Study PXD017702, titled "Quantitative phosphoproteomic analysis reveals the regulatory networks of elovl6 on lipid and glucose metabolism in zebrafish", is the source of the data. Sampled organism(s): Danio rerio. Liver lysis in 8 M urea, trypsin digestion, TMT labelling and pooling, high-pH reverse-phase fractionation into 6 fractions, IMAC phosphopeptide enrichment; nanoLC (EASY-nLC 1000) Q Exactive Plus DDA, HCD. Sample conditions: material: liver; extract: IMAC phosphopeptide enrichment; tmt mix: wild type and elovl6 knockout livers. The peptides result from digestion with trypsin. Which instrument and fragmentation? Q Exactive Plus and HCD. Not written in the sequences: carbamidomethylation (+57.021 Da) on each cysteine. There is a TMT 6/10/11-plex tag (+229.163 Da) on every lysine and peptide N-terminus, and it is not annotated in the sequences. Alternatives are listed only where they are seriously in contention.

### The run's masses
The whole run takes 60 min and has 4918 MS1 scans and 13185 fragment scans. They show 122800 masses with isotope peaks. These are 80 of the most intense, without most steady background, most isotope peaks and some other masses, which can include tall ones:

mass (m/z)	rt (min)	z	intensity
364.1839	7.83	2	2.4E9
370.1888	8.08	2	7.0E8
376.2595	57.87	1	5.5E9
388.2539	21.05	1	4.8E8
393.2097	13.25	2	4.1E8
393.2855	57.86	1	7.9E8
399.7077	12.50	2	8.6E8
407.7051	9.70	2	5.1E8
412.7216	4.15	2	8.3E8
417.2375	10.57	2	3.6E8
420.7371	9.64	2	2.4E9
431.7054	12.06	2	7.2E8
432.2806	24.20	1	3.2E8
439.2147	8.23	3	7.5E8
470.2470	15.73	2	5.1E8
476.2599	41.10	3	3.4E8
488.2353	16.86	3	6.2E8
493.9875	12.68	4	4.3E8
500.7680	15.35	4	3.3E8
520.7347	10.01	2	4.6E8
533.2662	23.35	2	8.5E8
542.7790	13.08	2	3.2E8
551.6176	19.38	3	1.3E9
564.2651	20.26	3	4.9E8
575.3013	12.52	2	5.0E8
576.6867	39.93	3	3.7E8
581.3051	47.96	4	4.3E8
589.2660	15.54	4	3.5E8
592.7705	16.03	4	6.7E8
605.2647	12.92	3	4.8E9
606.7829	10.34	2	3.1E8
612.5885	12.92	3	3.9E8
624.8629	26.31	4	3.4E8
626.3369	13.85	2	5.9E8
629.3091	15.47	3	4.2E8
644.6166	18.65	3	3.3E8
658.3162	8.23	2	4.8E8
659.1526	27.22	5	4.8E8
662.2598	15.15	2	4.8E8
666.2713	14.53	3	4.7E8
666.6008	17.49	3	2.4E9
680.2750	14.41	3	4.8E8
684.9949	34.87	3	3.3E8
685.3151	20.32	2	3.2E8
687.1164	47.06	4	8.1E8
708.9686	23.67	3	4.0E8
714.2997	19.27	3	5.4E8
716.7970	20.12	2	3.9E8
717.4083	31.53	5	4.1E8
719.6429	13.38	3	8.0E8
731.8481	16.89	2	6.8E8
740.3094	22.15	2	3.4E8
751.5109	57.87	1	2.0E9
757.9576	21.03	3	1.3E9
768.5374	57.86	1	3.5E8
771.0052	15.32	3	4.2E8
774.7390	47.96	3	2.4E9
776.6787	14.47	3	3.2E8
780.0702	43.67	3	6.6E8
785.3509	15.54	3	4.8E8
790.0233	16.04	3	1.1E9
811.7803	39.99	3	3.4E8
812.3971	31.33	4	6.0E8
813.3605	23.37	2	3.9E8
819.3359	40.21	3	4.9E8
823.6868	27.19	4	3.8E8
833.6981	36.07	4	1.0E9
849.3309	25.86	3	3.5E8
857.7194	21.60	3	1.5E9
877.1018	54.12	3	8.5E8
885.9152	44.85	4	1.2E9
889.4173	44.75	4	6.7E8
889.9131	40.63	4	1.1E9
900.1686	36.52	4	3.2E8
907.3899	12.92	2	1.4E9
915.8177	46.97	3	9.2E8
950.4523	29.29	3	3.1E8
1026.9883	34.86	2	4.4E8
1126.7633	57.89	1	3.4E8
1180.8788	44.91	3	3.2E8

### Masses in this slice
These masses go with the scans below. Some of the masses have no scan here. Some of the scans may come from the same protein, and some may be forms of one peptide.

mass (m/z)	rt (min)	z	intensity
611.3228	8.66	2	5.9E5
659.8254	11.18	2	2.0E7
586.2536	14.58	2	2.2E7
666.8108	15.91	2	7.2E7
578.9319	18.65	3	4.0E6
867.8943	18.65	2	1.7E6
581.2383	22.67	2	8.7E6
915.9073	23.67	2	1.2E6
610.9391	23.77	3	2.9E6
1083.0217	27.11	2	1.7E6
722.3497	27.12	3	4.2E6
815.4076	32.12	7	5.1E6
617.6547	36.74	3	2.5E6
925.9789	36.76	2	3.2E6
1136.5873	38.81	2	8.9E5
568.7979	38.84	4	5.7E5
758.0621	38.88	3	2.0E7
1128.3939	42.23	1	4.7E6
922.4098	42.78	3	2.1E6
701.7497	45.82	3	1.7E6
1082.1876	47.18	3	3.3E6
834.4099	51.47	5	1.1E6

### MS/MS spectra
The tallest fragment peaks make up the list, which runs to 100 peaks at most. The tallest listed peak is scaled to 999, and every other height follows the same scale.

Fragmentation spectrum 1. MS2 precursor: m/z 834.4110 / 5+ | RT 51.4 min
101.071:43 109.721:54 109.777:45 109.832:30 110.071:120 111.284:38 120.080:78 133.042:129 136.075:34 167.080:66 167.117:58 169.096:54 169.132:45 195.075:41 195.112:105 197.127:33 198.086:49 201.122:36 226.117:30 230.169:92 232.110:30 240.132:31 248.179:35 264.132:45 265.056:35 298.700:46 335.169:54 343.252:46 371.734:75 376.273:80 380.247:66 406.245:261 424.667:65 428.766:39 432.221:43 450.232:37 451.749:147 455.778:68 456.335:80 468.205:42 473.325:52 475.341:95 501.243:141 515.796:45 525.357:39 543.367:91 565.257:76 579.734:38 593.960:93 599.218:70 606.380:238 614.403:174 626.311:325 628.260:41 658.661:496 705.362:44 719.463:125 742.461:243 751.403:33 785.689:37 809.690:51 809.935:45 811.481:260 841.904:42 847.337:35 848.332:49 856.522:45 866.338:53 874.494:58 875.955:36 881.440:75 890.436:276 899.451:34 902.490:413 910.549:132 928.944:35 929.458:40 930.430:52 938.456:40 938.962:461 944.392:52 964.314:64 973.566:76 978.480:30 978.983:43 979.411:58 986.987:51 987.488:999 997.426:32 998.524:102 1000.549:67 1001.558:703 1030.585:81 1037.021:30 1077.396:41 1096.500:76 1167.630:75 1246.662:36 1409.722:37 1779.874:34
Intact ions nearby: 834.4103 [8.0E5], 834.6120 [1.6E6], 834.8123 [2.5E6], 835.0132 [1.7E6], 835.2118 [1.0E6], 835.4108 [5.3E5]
Best hit: LLSAQCVPS(ph)PPAS(ph)PTSLVPPPSADYTDSSHIMKV, probability 70% or LLSAQCVPS(ph)PPASPTS(ph)LVPPPSADYTDSSHIMKV, probability 15% or LLSAQCVPS(ph)PPASPT(ph)SLVPPPSADYTDSSHIMKV, probability 5%
Ions assigned (top candidate):
101.07 imm. Q
110.07 imm. H
133.04 imm. C(cam)
136.08 imm. Y
167.12 internal PP-CO
169.10 internal PA
169.13 internal VP-CO
195.11 internal PP
197.13 internal VP
201.12 internal LS
230.17 tag ion
265.06 internal PS(ph)
343.25 b(1)
428.77 y(5)++
450.23 internal PPPSA
456.34 b(2)
468.21 internal PPSAD
475.34 y(2)
515.80 y(7)++
525.36 b(3)-H2O
543.37 b(3)
565.26 internal PPPSAD
593.96 y(14)+++
606.38 y(3)
614.40 b(4)
626.31 y(15)+++
658.66 y(16)+++
705.36 y(10)++
719.46 y(4)
742.46 b(5)
841.90 y(13)++
856.52 y(5)
874.49 a(6)
890.44 y(14)++
902.49 b(6)
938.96 y(15)++
973.57 a(7)
978.48 y(16)-H2O++
978.98 y(16)-NH3++
987.49 y(16)++
1001.56 b(7)
1030.59 y(7)
1037.02 y(17)++
1167.63 b(9)-H3PO4
1246.66 y(9)
1409.72 y(10)
1779.87 y(14)

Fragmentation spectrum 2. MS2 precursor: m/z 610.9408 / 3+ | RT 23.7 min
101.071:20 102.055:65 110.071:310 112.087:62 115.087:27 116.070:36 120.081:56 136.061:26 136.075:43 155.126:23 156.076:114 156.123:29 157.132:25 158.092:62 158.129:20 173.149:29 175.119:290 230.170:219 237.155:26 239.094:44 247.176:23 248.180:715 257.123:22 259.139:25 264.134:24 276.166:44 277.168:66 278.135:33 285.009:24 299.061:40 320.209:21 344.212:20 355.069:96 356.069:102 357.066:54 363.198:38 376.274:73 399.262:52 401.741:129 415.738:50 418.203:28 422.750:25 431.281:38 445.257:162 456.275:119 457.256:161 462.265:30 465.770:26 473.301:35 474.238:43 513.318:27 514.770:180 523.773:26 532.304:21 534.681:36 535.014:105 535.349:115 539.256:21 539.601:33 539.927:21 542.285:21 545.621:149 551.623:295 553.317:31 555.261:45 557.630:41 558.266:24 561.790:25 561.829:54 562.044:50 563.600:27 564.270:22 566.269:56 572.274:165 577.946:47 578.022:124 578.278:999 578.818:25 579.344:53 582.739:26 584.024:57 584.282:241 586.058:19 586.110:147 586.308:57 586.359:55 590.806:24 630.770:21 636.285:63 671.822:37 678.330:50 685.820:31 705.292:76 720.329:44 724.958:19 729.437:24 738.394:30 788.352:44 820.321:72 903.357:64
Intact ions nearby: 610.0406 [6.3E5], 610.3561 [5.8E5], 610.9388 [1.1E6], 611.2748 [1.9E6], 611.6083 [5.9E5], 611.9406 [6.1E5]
Best hit: SRPPYT(ph)DY(ph)VSTR, probability 99%
Ions assigned:
112.09 imm. R-NH3
136.08 imm. Y
158.09 y(1)-NH3
175.12 y(1)
230.17 tag ion
237.16 b(2)++
259.14 y(2)-NH3
276.17 y(2)
277.17 b(3)-NH3++
363.20 y(3)
415.74 b(5)++
456.28 b(2)-NH3
457.26 b(6)-H3PO4++
462.27 y(4)
473.30 b(2)
514.77 b(7)-H3PO4++
578.28 parent-H3PO4+++
630.77 y(10)-H3PO4++
636.29 b(8)-H3PO4++
685.82 b(9)-H3PO4++
705.29 y(5)
820.32 y(6)
903.36 y(7)-H3PO4

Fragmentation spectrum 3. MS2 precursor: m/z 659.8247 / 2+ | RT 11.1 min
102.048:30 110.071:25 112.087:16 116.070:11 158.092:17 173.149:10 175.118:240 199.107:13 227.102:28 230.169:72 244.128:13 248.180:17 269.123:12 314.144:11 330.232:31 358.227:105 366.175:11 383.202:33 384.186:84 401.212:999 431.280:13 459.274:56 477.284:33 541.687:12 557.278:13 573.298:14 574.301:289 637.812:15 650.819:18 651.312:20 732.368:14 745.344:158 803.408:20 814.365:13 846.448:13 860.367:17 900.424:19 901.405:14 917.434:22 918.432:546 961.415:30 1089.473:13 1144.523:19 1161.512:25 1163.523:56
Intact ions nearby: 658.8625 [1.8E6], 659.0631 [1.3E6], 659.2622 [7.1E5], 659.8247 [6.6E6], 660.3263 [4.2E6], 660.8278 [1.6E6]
Best hit: QTN(deam)GTADPER, probability 99%
Ions assigned:
112.09 imm. R-NH3
158.09 y(1)-NH3
175.12 y(1)
199.11 internal PE-CO
227.10 internal PE
230.17 tag ion
330.23 a(1)
358.23 b(1)
383.20 y(3)-H2O
384.19 y(3)-NH3
401.21 y(3)
431.28 a(2)
459.27 b(2)
557.28 b(3)-NH3
574.30 b(3)
650.82 parent-H2O++
651.31 parent-NH3++
732.37 b(5)
745.34 y(7)
803.41 b(6)
860.37 y(8)
900.42 b(7)-H2O
901.41 b(7)-NH3
918.43 b(7)
961.42 y(9)
1144.52 b(9)

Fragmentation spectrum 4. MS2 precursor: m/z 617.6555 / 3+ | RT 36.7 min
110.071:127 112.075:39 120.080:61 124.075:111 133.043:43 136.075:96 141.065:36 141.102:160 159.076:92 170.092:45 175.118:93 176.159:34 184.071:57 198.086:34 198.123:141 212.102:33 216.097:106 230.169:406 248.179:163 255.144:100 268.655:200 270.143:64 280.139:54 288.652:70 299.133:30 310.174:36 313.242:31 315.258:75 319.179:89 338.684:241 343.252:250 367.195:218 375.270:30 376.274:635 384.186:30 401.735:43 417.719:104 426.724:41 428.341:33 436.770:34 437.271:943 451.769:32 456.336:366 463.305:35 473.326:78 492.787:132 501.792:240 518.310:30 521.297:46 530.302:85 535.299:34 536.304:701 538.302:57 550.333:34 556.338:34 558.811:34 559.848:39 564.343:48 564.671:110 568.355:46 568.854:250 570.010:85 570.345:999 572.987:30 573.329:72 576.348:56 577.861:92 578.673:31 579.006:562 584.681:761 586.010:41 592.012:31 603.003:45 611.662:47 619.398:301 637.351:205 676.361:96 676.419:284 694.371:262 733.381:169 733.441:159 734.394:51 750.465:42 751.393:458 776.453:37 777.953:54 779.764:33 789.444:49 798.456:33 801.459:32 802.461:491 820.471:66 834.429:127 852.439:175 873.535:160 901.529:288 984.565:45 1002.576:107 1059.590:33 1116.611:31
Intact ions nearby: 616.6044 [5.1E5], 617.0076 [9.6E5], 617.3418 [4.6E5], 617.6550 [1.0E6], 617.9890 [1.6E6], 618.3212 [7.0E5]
Best hit: IIYGGS(ph)VTGGTCK, probability 98%
Ions assigned:
133.04 imm. C(cam)
136.08 imm. Y
141.07 internal TG-H2O
159.08 internal TG
198.09 internal TGG-H2O
216.10 internal TGG
230.17 tag ion
268.66 y(2)++
310.17 y(3)-H2O++
315.26 a(1)
319.18 y(3)++
338.68 y(4)-H2O++
343.25 b(1)
367.20 y(5)-H2O++
376.27 y(1)
417.72 y(6)-H2O++
426.72 y(6)++
428.34 a(2)
456.34 b(2)
536.30 y(2)
619.40 b(3)
637.35 y(3)
676.36 y(4)-H2O
676.42 b(4)
694.37 y(4)
733.38 y(5)-H2O
733.44 b(5)
751.39 y(5)
802.46 b(6)-H3PO4
834.43 y(6)-H2O
852.44 y(6)
901.53 b(7)-H3PO4
1002.58 b(8)-H3PO4
1059.59 b(9)-H3PO4
1116.61 b(10)-H3PO4

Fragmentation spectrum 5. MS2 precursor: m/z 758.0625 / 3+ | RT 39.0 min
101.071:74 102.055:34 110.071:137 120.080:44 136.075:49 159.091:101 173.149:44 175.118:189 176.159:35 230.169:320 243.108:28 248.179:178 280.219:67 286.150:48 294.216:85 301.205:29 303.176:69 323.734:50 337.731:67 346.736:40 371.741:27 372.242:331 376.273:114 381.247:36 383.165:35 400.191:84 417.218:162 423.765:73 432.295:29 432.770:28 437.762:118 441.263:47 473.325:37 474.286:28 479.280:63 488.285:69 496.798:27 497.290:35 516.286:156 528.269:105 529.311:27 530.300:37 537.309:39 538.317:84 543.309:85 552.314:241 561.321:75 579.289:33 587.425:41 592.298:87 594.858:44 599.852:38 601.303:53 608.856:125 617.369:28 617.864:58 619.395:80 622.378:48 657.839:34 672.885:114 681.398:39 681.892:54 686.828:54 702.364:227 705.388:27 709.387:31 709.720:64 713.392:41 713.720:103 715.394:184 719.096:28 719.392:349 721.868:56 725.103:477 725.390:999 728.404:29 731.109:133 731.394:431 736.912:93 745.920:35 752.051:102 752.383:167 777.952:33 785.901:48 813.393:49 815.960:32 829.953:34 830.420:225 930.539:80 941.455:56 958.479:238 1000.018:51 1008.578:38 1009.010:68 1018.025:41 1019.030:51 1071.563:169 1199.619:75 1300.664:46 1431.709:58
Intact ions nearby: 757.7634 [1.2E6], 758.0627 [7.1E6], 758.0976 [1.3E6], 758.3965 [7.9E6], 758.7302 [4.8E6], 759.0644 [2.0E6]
Best hit: KSS(ph)MTQLQQWVNQR, probability 95%
Ions assigned:
101.07 imm. Q
159.09 imm. W
175.12 y(1)
230.17 tag ion
243.11 internal NQ
286.15 y(2)-NH3
294.22 b(1)++
303.18 y(2)
337.73 b(2)++
372.24 b(3)-H3PO4++
400.19 y(3)-NH3
417.22 y(3)
437.76 b(4)-H3PO4++
488.29 b(5)-H3PO4++
516.29 y(4)
528.27 b(5)-H2O++
552.31 b(6)-H3PO4++
587.43 b(1)
592.30 b(6)-H2O++
601.30 b(6)++
608.86 b(7)-H3PO4++
657.84 b(7)++
672.89 b(8)-H3PO4++
702.36 y(5)
721.87 b(8)++
736.91 b(9)-H3PO4++
752.05 parent-H2O+++
752.38 parent-NH3+++
785.90 b(9)++
813.39 y(6)-NH3
829.95 b(10)-H3PO4++
830.42 y(6)
941.46 y(7)-NH3
958.48 y(7)
1071.56 y(8)
1199.62 y(9)
1300.66 y(10)
1431.71 y(11)

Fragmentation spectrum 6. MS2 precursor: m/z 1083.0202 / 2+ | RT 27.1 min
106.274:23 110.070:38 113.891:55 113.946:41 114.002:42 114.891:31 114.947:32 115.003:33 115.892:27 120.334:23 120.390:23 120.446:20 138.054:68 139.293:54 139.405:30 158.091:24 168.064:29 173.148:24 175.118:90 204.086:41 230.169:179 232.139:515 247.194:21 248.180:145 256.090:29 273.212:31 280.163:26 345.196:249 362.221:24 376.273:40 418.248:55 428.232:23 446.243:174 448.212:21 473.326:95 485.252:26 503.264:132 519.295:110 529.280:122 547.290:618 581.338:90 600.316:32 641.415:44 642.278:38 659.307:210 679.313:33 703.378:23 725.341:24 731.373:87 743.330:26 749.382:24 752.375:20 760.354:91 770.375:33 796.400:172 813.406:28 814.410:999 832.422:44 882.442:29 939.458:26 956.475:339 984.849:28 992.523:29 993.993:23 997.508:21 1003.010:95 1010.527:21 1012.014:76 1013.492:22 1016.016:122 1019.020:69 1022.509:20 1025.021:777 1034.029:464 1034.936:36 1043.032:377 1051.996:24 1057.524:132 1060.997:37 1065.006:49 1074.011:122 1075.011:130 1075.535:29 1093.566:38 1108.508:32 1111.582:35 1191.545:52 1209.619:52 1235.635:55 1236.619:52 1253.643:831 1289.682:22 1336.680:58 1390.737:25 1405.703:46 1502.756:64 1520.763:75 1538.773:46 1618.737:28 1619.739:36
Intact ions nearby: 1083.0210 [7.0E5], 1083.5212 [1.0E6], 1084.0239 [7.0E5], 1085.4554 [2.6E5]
Best hit: DTTPST(ph)PVTPVTPNTDGR, probability 99%
Ions assigned:
158.09 y(1)-NH3
175.12 y(1)
230.17 tag ion
232.14 y(2)
345.20 b(1)
418.25 a(2)
428.23 b(2)-H2O
446.24 b(2)
448.21 y(4)
519.30 a(3)
529.28 b(3)-H2O
547.29 b(3)
642.28 y(6)-NH3
659.31 y(6)
703.38 a(5)
731.37 b(5)
743.33 y(7)-NH3
760.35 y(7)
814.41 b(6)-H3PO4
956.48 y(9)
1010.53 b(8)-H3PO4
1034.03 parent-H3PO4++
1057.52 y(10)
1074.01 parent-H2O++
1108.51 b(8)
1111.58 b(9)-H3PO4
1191.55 b(9)-H2O
1235.64 y(12)-H2O
1236.62 y(12)-NH3
1253.64 y(12)
1336.68 y(13)-H3PO4
1520.76 y(15)-H3PO4
1618.74 y(15)
1619.74 y(15) isotope

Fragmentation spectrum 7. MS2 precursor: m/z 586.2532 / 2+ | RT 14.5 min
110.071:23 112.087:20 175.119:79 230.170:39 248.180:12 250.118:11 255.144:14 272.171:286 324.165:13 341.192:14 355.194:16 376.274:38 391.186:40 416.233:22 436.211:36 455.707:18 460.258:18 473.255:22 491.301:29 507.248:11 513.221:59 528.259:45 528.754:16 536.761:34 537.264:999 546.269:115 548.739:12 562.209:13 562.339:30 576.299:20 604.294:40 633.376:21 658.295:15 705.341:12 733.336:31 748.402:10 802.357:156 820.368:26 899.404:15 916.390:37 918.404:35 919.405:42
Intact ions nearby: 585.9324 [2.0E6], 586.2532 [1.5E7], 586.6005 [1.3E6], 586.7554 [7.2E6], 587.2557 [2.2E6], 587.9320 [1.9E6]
Best hit: GEGMES(ph)PR, probability 99%
Ions assigned:
112.09 imm. R-NH3
175.12 y(1)
230.17 tag ion
255.14 y(2)-NH3
272.17 y(2)
341.19 y(3)-H3PO4
416.23 b(2)
473.26 b(3)
537.26 parent-H3PO4++
576.30 a(4)
604.29 b(4)
658.30 y(6)-H3PO4
705.34 a(5)
733.34 b(5)
802.36 b(6)-H3PO4
899.40 b(7)-H3PO4

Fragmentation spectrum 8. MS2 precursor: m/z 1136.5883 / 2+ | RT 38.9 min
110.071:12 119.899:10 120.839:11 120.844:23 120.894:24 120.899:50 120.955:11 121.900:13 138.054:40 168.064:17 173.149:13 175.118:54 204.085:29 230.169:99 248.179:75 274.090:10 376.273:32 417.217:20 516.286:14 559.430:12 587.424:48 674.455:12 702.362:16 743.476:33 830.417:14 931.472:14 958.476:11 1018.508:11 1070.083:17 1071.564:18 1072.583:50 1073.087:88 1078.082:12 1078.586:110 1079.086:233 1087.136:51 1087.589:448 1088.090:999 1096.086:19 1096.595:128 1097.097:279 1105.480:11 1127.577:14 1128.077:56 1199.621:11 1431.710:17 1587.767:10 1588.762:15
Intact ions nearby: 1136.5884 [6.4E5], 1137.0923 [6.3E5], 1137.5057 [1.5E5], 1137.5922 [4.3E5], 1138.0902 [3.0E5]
Same neutral mass as scan 5, at another charge and at about the same time. Recurring here: that scan's y(3), y(4), y(5), y(6), y(7), y(8), y(9) and y(11).
Best hit: KSS(ph)MTQLQQWVNQR, probability 95%
Ions assigned:
175.12 y(1)
230.17 tag ion
417.22 y(3)
516.29 y(4)
559.43 a(1)
587.42 b(1)
674.46 b(2)
702.36 y(5)
743.48 b(3)-H3PO4
830.42 y(6)
958.48 y(7)
1071.56 y(8)
1087.59 parent-H3PO4++
1088.09 parent-H3PO4++ isotope
1127.58 parent-H2O++
1128.08 parent-NH3++
1199.62 y(9)
1431.71 y(11)
1587.77 y(13)-H3PO4
1588.76 y(13)-H3PO4 isotope

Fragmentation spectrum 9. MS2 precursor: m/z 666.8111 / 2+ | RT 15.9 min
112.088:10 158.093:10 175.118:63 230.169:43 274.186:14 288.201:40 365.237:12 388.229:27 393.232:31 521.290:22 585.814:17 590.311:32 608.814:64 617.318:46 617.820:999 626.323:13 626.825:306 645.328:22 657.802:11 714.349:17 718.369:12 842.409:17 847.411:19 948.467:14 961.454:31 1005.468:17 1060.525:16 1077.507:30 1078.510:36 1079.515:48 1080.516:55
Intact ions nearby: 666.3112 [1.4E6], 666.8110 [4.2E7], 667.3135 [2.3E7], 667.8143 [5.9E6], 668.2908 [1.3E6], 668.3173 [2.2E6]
Best hit: YQS(ph)QENVR, probability 99%
Ions assigned:
112.09 imm. R-NH3
158.09 y(1)-NH3
175.12 y(1)
230.17 tag ion
274.19 y(2)
365.24 a(1)
388.23 y(3)
393.23 b(1)
521.29 b(2)
590.31 b(3)-H3PO4
617.82 parent-H3PO4++
645.33 y(5)
657.80 parent-H2O++
714.35 y(6)-H3PO4
718.37 b(4)-H3PO4
842.41 y(7)-H3PO4
847.41 b(5)-H3PO4
961.45 b(6)-H3PO4
1060.53 b(7)-H3PO4

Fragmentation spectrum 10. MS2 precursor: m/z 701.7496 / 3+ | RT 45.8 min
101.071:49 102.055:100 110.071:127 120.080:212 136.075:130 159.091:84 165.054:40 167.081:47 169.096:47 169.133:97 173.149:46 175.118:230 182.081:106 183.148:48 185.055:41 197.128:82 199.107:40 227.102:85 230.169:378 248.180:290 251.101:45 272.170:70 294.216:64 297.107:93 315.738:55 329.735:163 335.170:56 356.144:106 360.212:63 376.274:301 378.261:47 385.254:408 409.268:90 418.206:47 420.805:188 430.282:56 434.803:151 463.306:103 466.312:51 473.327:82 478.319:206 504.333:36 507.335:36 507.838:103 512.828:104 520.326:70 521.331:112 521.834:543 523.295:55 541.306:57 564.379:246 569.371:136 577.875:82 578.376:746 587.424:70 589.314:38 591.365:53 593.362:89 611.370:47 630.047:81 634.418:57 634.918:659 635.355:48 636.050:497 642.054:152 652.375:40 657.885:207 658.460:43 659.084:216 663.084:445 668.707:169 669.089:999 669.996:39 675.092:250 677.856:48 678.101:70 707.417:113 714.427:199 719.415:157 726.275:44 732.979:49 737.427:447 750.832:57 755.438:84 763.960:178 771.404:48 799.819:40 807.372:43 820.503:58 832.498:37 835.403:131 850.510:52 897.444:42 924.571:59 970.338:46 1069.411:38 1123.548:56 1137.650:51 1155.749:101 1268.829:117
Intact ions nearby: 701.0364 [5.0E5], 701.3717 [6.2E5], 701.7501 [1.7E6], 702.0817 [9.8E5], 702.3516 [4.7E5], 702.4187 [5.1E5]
Best hit: KAPISSLLPVSS(ph)PLR, probability 85% or KAPISSLLPVS(ph)SPLR, probability 10%
Ions assigned (top candidate):
169.10 internal AP
169.13 internal PV-CO
175.12 y(1)
197.13 internal PV
230.17 tag ion
294.22 b(1)++
329.74 b(2)++
378.26 b(3)++
385.25 y(3)
418.21 y(7)++
434.80 b(4)++
478.32 b(5)++
512.83 b(6)-H2O++
521.83 b(6)++
541.31 y(5)-H3PO4
569.37 b(7)-H2O++
578.38 b(7)++
587.42 b(1)
611.37 internal PISSLL
634.92 b(8)++
658.46 b(2)
669.09 parent-H3PO4+++
732.98 b(10)++
737.43 y(7)-H3PO4
835.40 y(7)
850.51 y(8)-H3PO4
1137.65 y(11)-H3PO4
1155.75 b(7)
1268.83 b(8)

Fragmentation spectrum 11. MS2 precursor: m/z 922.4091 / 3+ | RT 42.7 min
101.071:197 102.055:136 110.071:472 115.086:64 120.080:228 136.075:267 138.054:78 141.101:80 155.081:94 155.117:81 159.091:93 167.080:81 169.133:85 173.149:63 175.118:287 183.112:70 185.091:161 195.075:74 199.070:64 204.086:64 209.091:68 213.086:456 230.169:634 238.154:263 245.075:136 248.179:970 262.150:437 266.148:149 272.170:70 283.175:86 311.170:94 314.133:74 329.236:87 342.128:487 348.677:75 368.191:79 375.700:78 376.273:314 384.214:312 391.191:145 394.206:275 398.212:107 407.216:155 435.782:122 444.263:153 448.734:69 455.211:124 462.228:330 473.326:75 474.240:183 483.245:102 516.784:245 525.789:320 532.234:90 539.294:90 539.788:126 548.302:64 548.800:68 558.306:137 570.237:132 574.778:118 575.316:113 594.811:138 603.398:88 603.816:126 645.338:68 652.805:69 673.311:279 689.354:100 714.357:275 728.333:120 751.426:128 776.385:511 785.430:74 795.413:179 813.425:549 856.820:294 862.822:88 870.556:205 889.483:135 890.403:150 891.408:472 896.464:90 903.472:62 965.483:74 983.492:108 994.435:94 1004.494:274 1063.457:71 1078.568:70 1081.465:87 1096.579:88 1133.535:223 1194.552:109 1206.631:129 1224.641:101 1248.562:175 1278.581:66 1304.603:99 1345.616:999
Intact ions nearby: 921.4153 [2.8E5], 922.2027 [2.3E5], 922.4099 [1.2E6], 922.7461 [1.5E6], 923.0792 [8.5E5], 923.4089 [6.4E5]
Best hit: VDNSS(ph)VTS(ph)LQPDELDSNIAESR, probability 60% or VDNSS(ph)VT(ph)SLQPDELDSNIAESR, probability 35%
Ions assigned (top candidate):
101.07 imm. Q
102.06 imm. E
175.12 y(1)
230.17 tag ion
262.15 y(2)
329.24 b(1)
342.13 internal PDE
391.19 y(3)
444.26 b(2)
455.21 internal PDEL
462.23 y(4)
558.31 b(3)
570.24 internal PDELD
575.32 y(5)
645.34 b(4)
673.31 y(12)++
689.35 y(6)
714.36 b(5)-H3PO4
728.33 y(13)-H2O++
776.39 y(7)
813.43 b(6)-H3PO4
891.41 y(8)
994.44 b(7)-H2O
1004.49 y(9)
1081.47 b(8)-H3PO4
1133.54 y(10)
1194.55 b(9)-H3PO4
1248.56 y(11)
1345.62 y(12)

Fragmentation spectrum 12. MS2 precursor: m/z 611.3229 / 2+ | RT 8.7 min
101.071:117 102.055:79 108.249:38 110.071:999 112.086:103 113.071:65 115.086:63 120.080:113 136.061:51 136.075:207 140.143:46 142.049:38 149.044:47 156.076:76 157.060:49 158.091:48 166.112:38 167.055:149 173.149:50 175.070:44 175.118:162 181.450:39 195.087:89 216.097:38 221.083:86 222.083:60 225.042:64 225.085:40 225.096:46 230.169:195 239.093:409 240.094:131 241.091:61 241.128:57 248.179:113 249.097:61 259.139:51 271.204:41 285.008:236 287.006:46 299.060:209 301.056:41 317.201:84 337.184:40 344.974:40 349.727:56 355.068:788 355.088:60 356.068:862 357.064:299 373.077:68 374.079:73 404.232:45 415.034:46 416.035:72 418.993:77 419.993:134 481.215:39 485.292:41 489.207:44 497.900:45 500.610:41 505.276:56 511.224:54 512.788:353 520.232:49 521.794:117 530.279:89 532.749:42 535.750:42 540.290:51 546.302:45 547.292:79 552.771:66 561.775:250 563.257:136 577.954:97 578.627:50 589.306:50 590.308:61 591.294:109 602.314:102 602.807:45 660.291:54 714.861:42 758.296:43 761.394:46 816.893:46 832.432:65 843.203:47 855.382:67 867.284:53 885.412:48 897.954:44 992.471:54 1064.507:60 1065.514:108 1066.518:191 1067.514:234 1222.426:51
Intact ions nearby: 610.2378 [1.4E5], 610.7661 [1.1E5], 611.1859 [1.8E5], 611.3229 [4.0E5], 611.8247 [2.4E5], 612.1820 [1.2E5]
Best hit: SSTAAGGANTR, probability 75%
Ions assigned:
112.09 imm. R-NH3
158.09 y(1)-NH3
175.12 y(1)
230.17 tag ion
259.14 y(2)-NH3
317.20 b(1)
404.23 b(2)
505.28 b(3)
602.31 parent-H2O++
602.81 parent-NH3++
761.39 b(7)
832.43 b(8)

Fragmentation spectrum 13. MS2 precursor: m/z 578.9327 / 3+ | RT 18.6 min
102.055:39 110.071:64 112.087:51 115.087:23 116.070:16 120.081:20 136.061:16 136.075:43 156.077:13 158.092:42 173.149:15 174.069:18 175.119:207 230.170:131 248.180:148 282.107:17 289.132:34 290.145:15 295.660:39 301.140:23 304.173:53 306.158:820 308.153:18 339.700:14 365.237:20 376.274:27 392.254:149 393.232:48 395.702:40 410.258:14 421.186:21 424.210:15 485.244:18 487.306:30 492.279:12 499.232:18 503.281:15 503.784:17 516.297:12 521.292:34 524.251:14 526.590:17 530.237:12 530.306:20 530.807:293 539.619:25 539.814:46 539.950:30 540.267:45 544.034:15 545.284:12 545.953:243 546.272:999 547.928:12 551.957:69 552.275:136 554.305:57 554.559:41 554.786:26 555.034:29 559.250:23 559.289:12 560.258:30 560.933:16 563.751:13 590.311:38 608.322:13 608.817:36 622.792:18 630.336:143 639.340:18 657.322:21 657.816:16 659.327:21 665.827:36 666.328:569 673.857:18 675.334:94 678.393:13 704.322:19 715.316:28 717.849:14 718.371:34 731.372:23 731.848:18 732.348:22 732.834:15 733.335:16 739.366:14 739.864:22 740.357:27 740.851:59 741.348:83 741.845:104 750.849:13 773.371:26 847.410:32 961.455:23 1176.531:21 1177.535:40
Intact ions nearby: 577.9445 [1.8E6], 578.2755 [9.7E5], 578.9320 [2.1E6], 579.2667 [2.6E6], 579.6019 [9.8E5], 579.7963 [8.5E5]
Relative to scan 9, this peptide measures about 402.17 Da heavier. The peaks in common include scan 9's b(1), b(2) and y(1).
Best hit: YQS(ph)QENVRDMR, probability 99%
Ions assigned:
102.06 imm. E
112.09 imm. R-NH3
136.08 imm. Y
158.09 y(1)-NH3
175.12 y(1)
230.17 tag ion
289.13 y(2)-NH3
306.16 y(2)
365.24 a(1)
393.23 b(1)
395.70 y(6)++
421.19 y(3)
485.24 internal NVRD
503.28 b(2)-H2O
521.29 b(2)
524.25 y(8)++
546.27 parent-H3PO4+++
560.26 y(4)-NH3
590.31 b(3)-H3PO4
608.82 b(8)-H3PO4++
622.79 y(10)-H3PO4++
659.33 y(5)-NH3
666.33 b(9)-H3PO4++
715.32 b(9)++
718.37 b(4)-H3PO4
731.85 b(10)-H3PO4++
732.35 b(10)-H3PO4++ isotope
773.37 y(6)-NH3
847.41 b(5)-H3PO4
961.46 b(6)-H3PO4

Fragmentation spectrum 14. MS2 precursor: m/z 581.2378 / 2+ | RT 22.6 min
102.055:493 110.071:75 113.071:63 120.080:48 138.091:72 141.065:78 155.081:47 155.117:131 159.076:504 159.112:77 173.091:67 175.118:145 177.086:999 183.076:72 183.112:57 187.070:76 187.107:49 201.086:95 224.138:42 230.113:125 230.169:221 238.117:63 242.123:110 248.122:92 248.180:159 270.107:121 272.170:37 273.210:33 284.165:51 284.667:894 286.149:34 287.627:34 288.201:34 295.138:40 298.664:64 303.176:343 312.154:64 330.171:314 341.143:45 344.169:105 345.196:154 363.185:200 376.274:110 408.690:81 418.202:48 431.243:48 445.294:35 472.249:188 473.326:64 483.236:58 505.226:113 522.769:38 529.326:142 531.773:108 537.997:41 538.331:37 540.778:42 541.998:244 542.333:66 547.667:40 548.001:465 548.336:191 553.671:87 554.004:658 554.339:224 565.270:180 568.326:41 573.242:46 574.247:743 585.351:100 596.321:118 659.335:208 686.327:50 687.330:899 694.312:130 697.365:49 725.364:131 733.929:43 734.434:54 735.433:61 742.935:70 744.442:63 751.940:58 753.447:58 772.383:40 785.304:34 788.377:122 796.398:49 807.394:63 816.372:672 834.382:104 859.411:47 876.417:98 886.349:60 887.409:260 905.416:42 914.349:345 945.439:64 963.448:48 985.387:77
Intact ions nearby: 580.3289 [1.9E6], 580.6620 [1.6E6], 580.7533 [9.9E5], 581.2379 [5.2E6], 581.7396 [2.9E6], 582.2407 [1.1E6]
Best hit: DCS(ph)IEASA, probability 99%
Ions assigned:
102.06 imm. E
159.08 y(2)-H2O
177.09 y(2)
230.11 y(3)-H2O
230.17 tag ion
248.12 y(3)
345.20 b(1)
505.23 b(2)
574.25 b(3)-H3PO4
687.33 b(4)-H3PO4
785.30 b(4)
816.37 b(5)-H3PO4
886.35 a(5)
887.41 b(6)-H3PO4
914.35 b(5)
985.39 b(6)

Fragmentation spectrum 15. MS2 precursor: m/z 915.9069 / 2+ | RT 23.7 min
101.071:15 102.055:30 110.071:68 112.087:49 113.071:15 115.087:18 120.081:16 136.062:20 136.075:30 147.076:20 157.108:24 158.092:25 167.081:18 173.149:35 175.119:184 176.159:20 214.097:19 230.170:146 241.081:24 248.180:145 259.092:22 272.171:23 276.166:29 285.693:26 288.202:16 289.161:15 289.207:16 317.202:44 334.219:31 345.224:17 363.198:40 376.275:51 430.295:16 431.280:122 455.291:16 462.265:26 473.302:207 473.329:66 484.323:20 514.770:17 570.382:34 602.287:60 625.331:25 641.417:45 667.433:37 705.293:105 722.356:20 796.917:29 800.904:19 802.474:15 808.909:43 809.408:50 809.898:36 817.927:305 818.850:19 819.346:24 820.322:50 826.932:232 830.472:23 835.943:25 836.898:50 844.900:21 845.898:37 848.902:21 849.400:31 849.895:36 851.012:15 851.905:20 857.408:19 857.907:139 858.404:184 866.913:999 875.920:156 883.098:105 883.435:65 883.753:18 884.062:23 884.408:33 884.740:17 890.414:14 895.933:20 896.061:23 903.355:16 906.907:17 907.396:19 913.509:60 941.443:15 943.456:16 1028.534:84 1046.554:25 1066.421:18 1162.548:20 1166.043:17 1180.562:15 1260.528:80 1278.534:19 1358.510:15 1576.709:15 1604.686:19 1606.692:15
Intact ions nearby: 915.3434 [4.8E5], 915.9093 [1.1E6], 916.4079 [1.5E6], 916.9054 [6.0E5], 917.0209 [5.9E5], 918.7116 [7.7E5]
The same neutral mass as scan 2, at another charge and at about the same time. Recurring here: that scan's b(2), y(1), y(2), y(3), y(4), y(5) and y(6).
Best hit: SRPPYT(ph)DY(ph)VSTR, probability 98%
Ions assigned:
112.09 imm. R-NH3
136.08 imm. Y
157.11 y(1)-H2O
158.09 y(1)-NH3
175.12 y(1)
230.17 tag ion
276.17 y(2)
289.21 a(1)
317.20 b(1)
363.20 y(3)
455.29 b(2)-H2O
462.27 y(4)
473.30 b(2)
514.77 b(7)-H3PO4++
705.29 y(5)
802.47 a(5)
820.32 y(6)
830.47 b(5)
866.91 parent-H3PO4++
903.36 y(7)-H3PO4
907.40 parent-NH3++
913.51 b(6)-H3PO4
1028.53 b(7)-H3PO4
1066.42 y(8)-H3PO4
1260.53 y(10)-H3PO4
1358.51 y(10)

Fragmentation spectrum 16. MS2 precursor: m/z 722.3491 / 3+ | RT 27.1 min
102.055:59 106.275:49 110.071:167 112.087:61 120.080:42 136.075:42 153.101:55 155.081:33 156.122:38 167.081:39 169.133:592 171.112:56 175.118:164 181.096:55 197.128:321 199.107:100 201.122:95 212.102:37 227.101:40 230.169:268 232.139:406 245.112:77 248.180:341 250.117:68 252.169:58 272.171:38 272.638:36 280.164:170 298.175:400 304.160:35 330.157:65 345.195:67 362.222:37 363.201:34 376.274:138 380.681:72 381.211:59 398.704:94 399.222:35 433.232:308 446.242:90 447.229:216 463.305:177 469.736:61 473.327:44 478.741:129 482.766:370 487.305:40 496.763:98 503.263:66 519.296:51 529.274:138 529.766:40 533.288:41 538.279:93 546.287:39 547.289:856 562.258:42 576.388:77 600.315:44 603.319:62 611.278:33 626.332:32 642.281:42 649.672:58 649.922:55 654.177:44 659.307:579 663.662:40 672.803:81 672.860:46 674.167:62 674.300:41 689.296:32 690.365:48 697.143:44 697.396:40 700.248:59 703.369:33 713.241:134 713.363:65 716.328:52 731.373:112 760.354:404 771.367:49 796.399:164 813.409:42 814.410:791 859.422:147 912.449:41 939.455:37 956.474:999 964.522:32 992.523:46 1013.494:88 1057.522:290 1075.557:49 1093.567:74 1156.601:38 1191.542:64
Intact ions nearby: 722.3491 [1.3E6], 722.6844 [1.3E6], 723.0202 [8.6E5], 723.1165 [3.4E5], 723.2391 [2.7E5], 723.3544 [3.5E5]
Same neutral mass as scan 6, in a different charge state and at about the same time. Shared peaks include that scan's b(3), b(5), y(1), y(2), y(6), y(7), y(9) and y(10).
Best hit: DTTPST(ph)PVTPVTPNTDGR, probability 95%
Ions assigned:
112.09 imm. R-NH3
169.13 internal PV-CO
171.11 internal TP-CO
175.12 y(1)
181.10 internal TP-H2O
197.13 internal PV
199.11 internal TP
201.12 internal VT
212.10 internal PN
230.17 tag ion
232.14 y(2)
280.16 internal PVT-H2O
298.18 internal PVT
330.16 y(6)++
345.20 b(1)
380.68 y(7)++
399.22 internal TPVT
446.24 b(2)
469.74 y(9)-H2O++
478.74 y(9)++
519.30 a(3)
547.29 b(3)
562.26 y(5)
626.33 b(4)-H2O
642.28 y(6)-NH3
659.31 y(6)
713.36 b(5)-H2O
731.37 b(5)
760.35 y(7)
814.41 b(6)-H3PO4
859.42 y(8)
939.46 y(9)-NH3
956.47 y(9)
1057.52 y(10)
1191.54 b(9)-H2O

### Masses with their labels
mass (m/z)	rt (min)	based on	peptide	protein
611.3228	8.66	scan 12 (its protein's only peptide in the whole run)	SSTAAGGANTR (uncertain)	gpatch2, if the peptide is right (rests on one peptide)
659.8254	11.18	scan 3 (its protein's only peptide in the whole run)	QTN(deam)GTADPER	epn1a (rests on one peptide)
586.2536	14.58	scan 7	GEGMES(ph)PR	plekha6
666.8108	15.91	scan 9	YQS(ph)QENVR	plekha6
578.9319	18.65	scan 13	YQS(ph)QENVRDMR	plekha6
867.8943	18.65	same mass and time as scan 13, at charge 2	YQS(ph)QENVRDMR	plekha6
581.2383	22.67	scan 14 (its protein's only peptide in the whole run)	DCS(ph)IEASA	cnbpa (rests on one peptide)
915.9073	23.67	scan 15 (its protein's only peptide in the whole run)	SRPPYT(ph)DY(ph)VSTR	mak (rests on one peptide)
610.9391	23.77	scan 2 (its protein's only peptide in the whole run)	SRPPYT(ph)DY(ph)VSTR	mak (rests on one peptide)
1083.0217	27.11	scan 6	DTTPST(ph)PVTPVTPNTDGR	plekha6
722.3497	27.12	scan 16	DTTPST(ph)PVTPVTPNTDGR	plekha6
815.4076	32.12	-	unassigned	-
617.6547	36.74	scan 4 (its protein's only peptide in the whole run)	IIYGGS(ph)VTGGTCK	tpi1b (rests on one peptide)
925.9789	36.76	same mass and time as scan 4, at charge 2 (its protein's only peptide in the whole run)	IIYGGS(ph)VTGGTCK	tpi1b (rests on one peptide)
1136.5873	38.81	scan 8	KSS(ph)MTQLQQWVNQR	plekha6
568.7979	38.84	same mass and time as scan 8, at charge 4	KSS(ph)MTQLQQWVNQR	plekha6
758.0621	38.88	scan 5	KSS(ph)MTQLQQWVNQR	plekha6
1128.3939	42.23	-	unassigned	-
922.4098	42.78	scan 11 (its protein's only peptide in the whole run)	VDNSS(ph)VTS(ph)LQPDELDSNIAESR (site uncertain)	rock1 (rests on one peptide)
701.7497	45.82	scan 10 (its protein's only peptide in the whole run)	KAPISSLLPVSS(ph)PLR (site uncertain)	wizb (rests on one peptide)
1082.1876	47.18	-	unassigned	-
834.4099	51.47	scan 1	LLSAQCVPS(ph)PPAS(ph)PTSLVPPPSADYTDSSHIMKV (site uncertain)	plekha6

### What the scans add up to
- Scans 1, 5, 6, 7, 8, 9, 13 and 16: 6 peptides of Pleckstrin homology domain-containing family A member 6 isoform X1 (plekha6, A0AC58GSS8). These scans cover residues 292-309, 335-345, 371-384, 1025-1032 and 1144-1177 of its 1177 residues.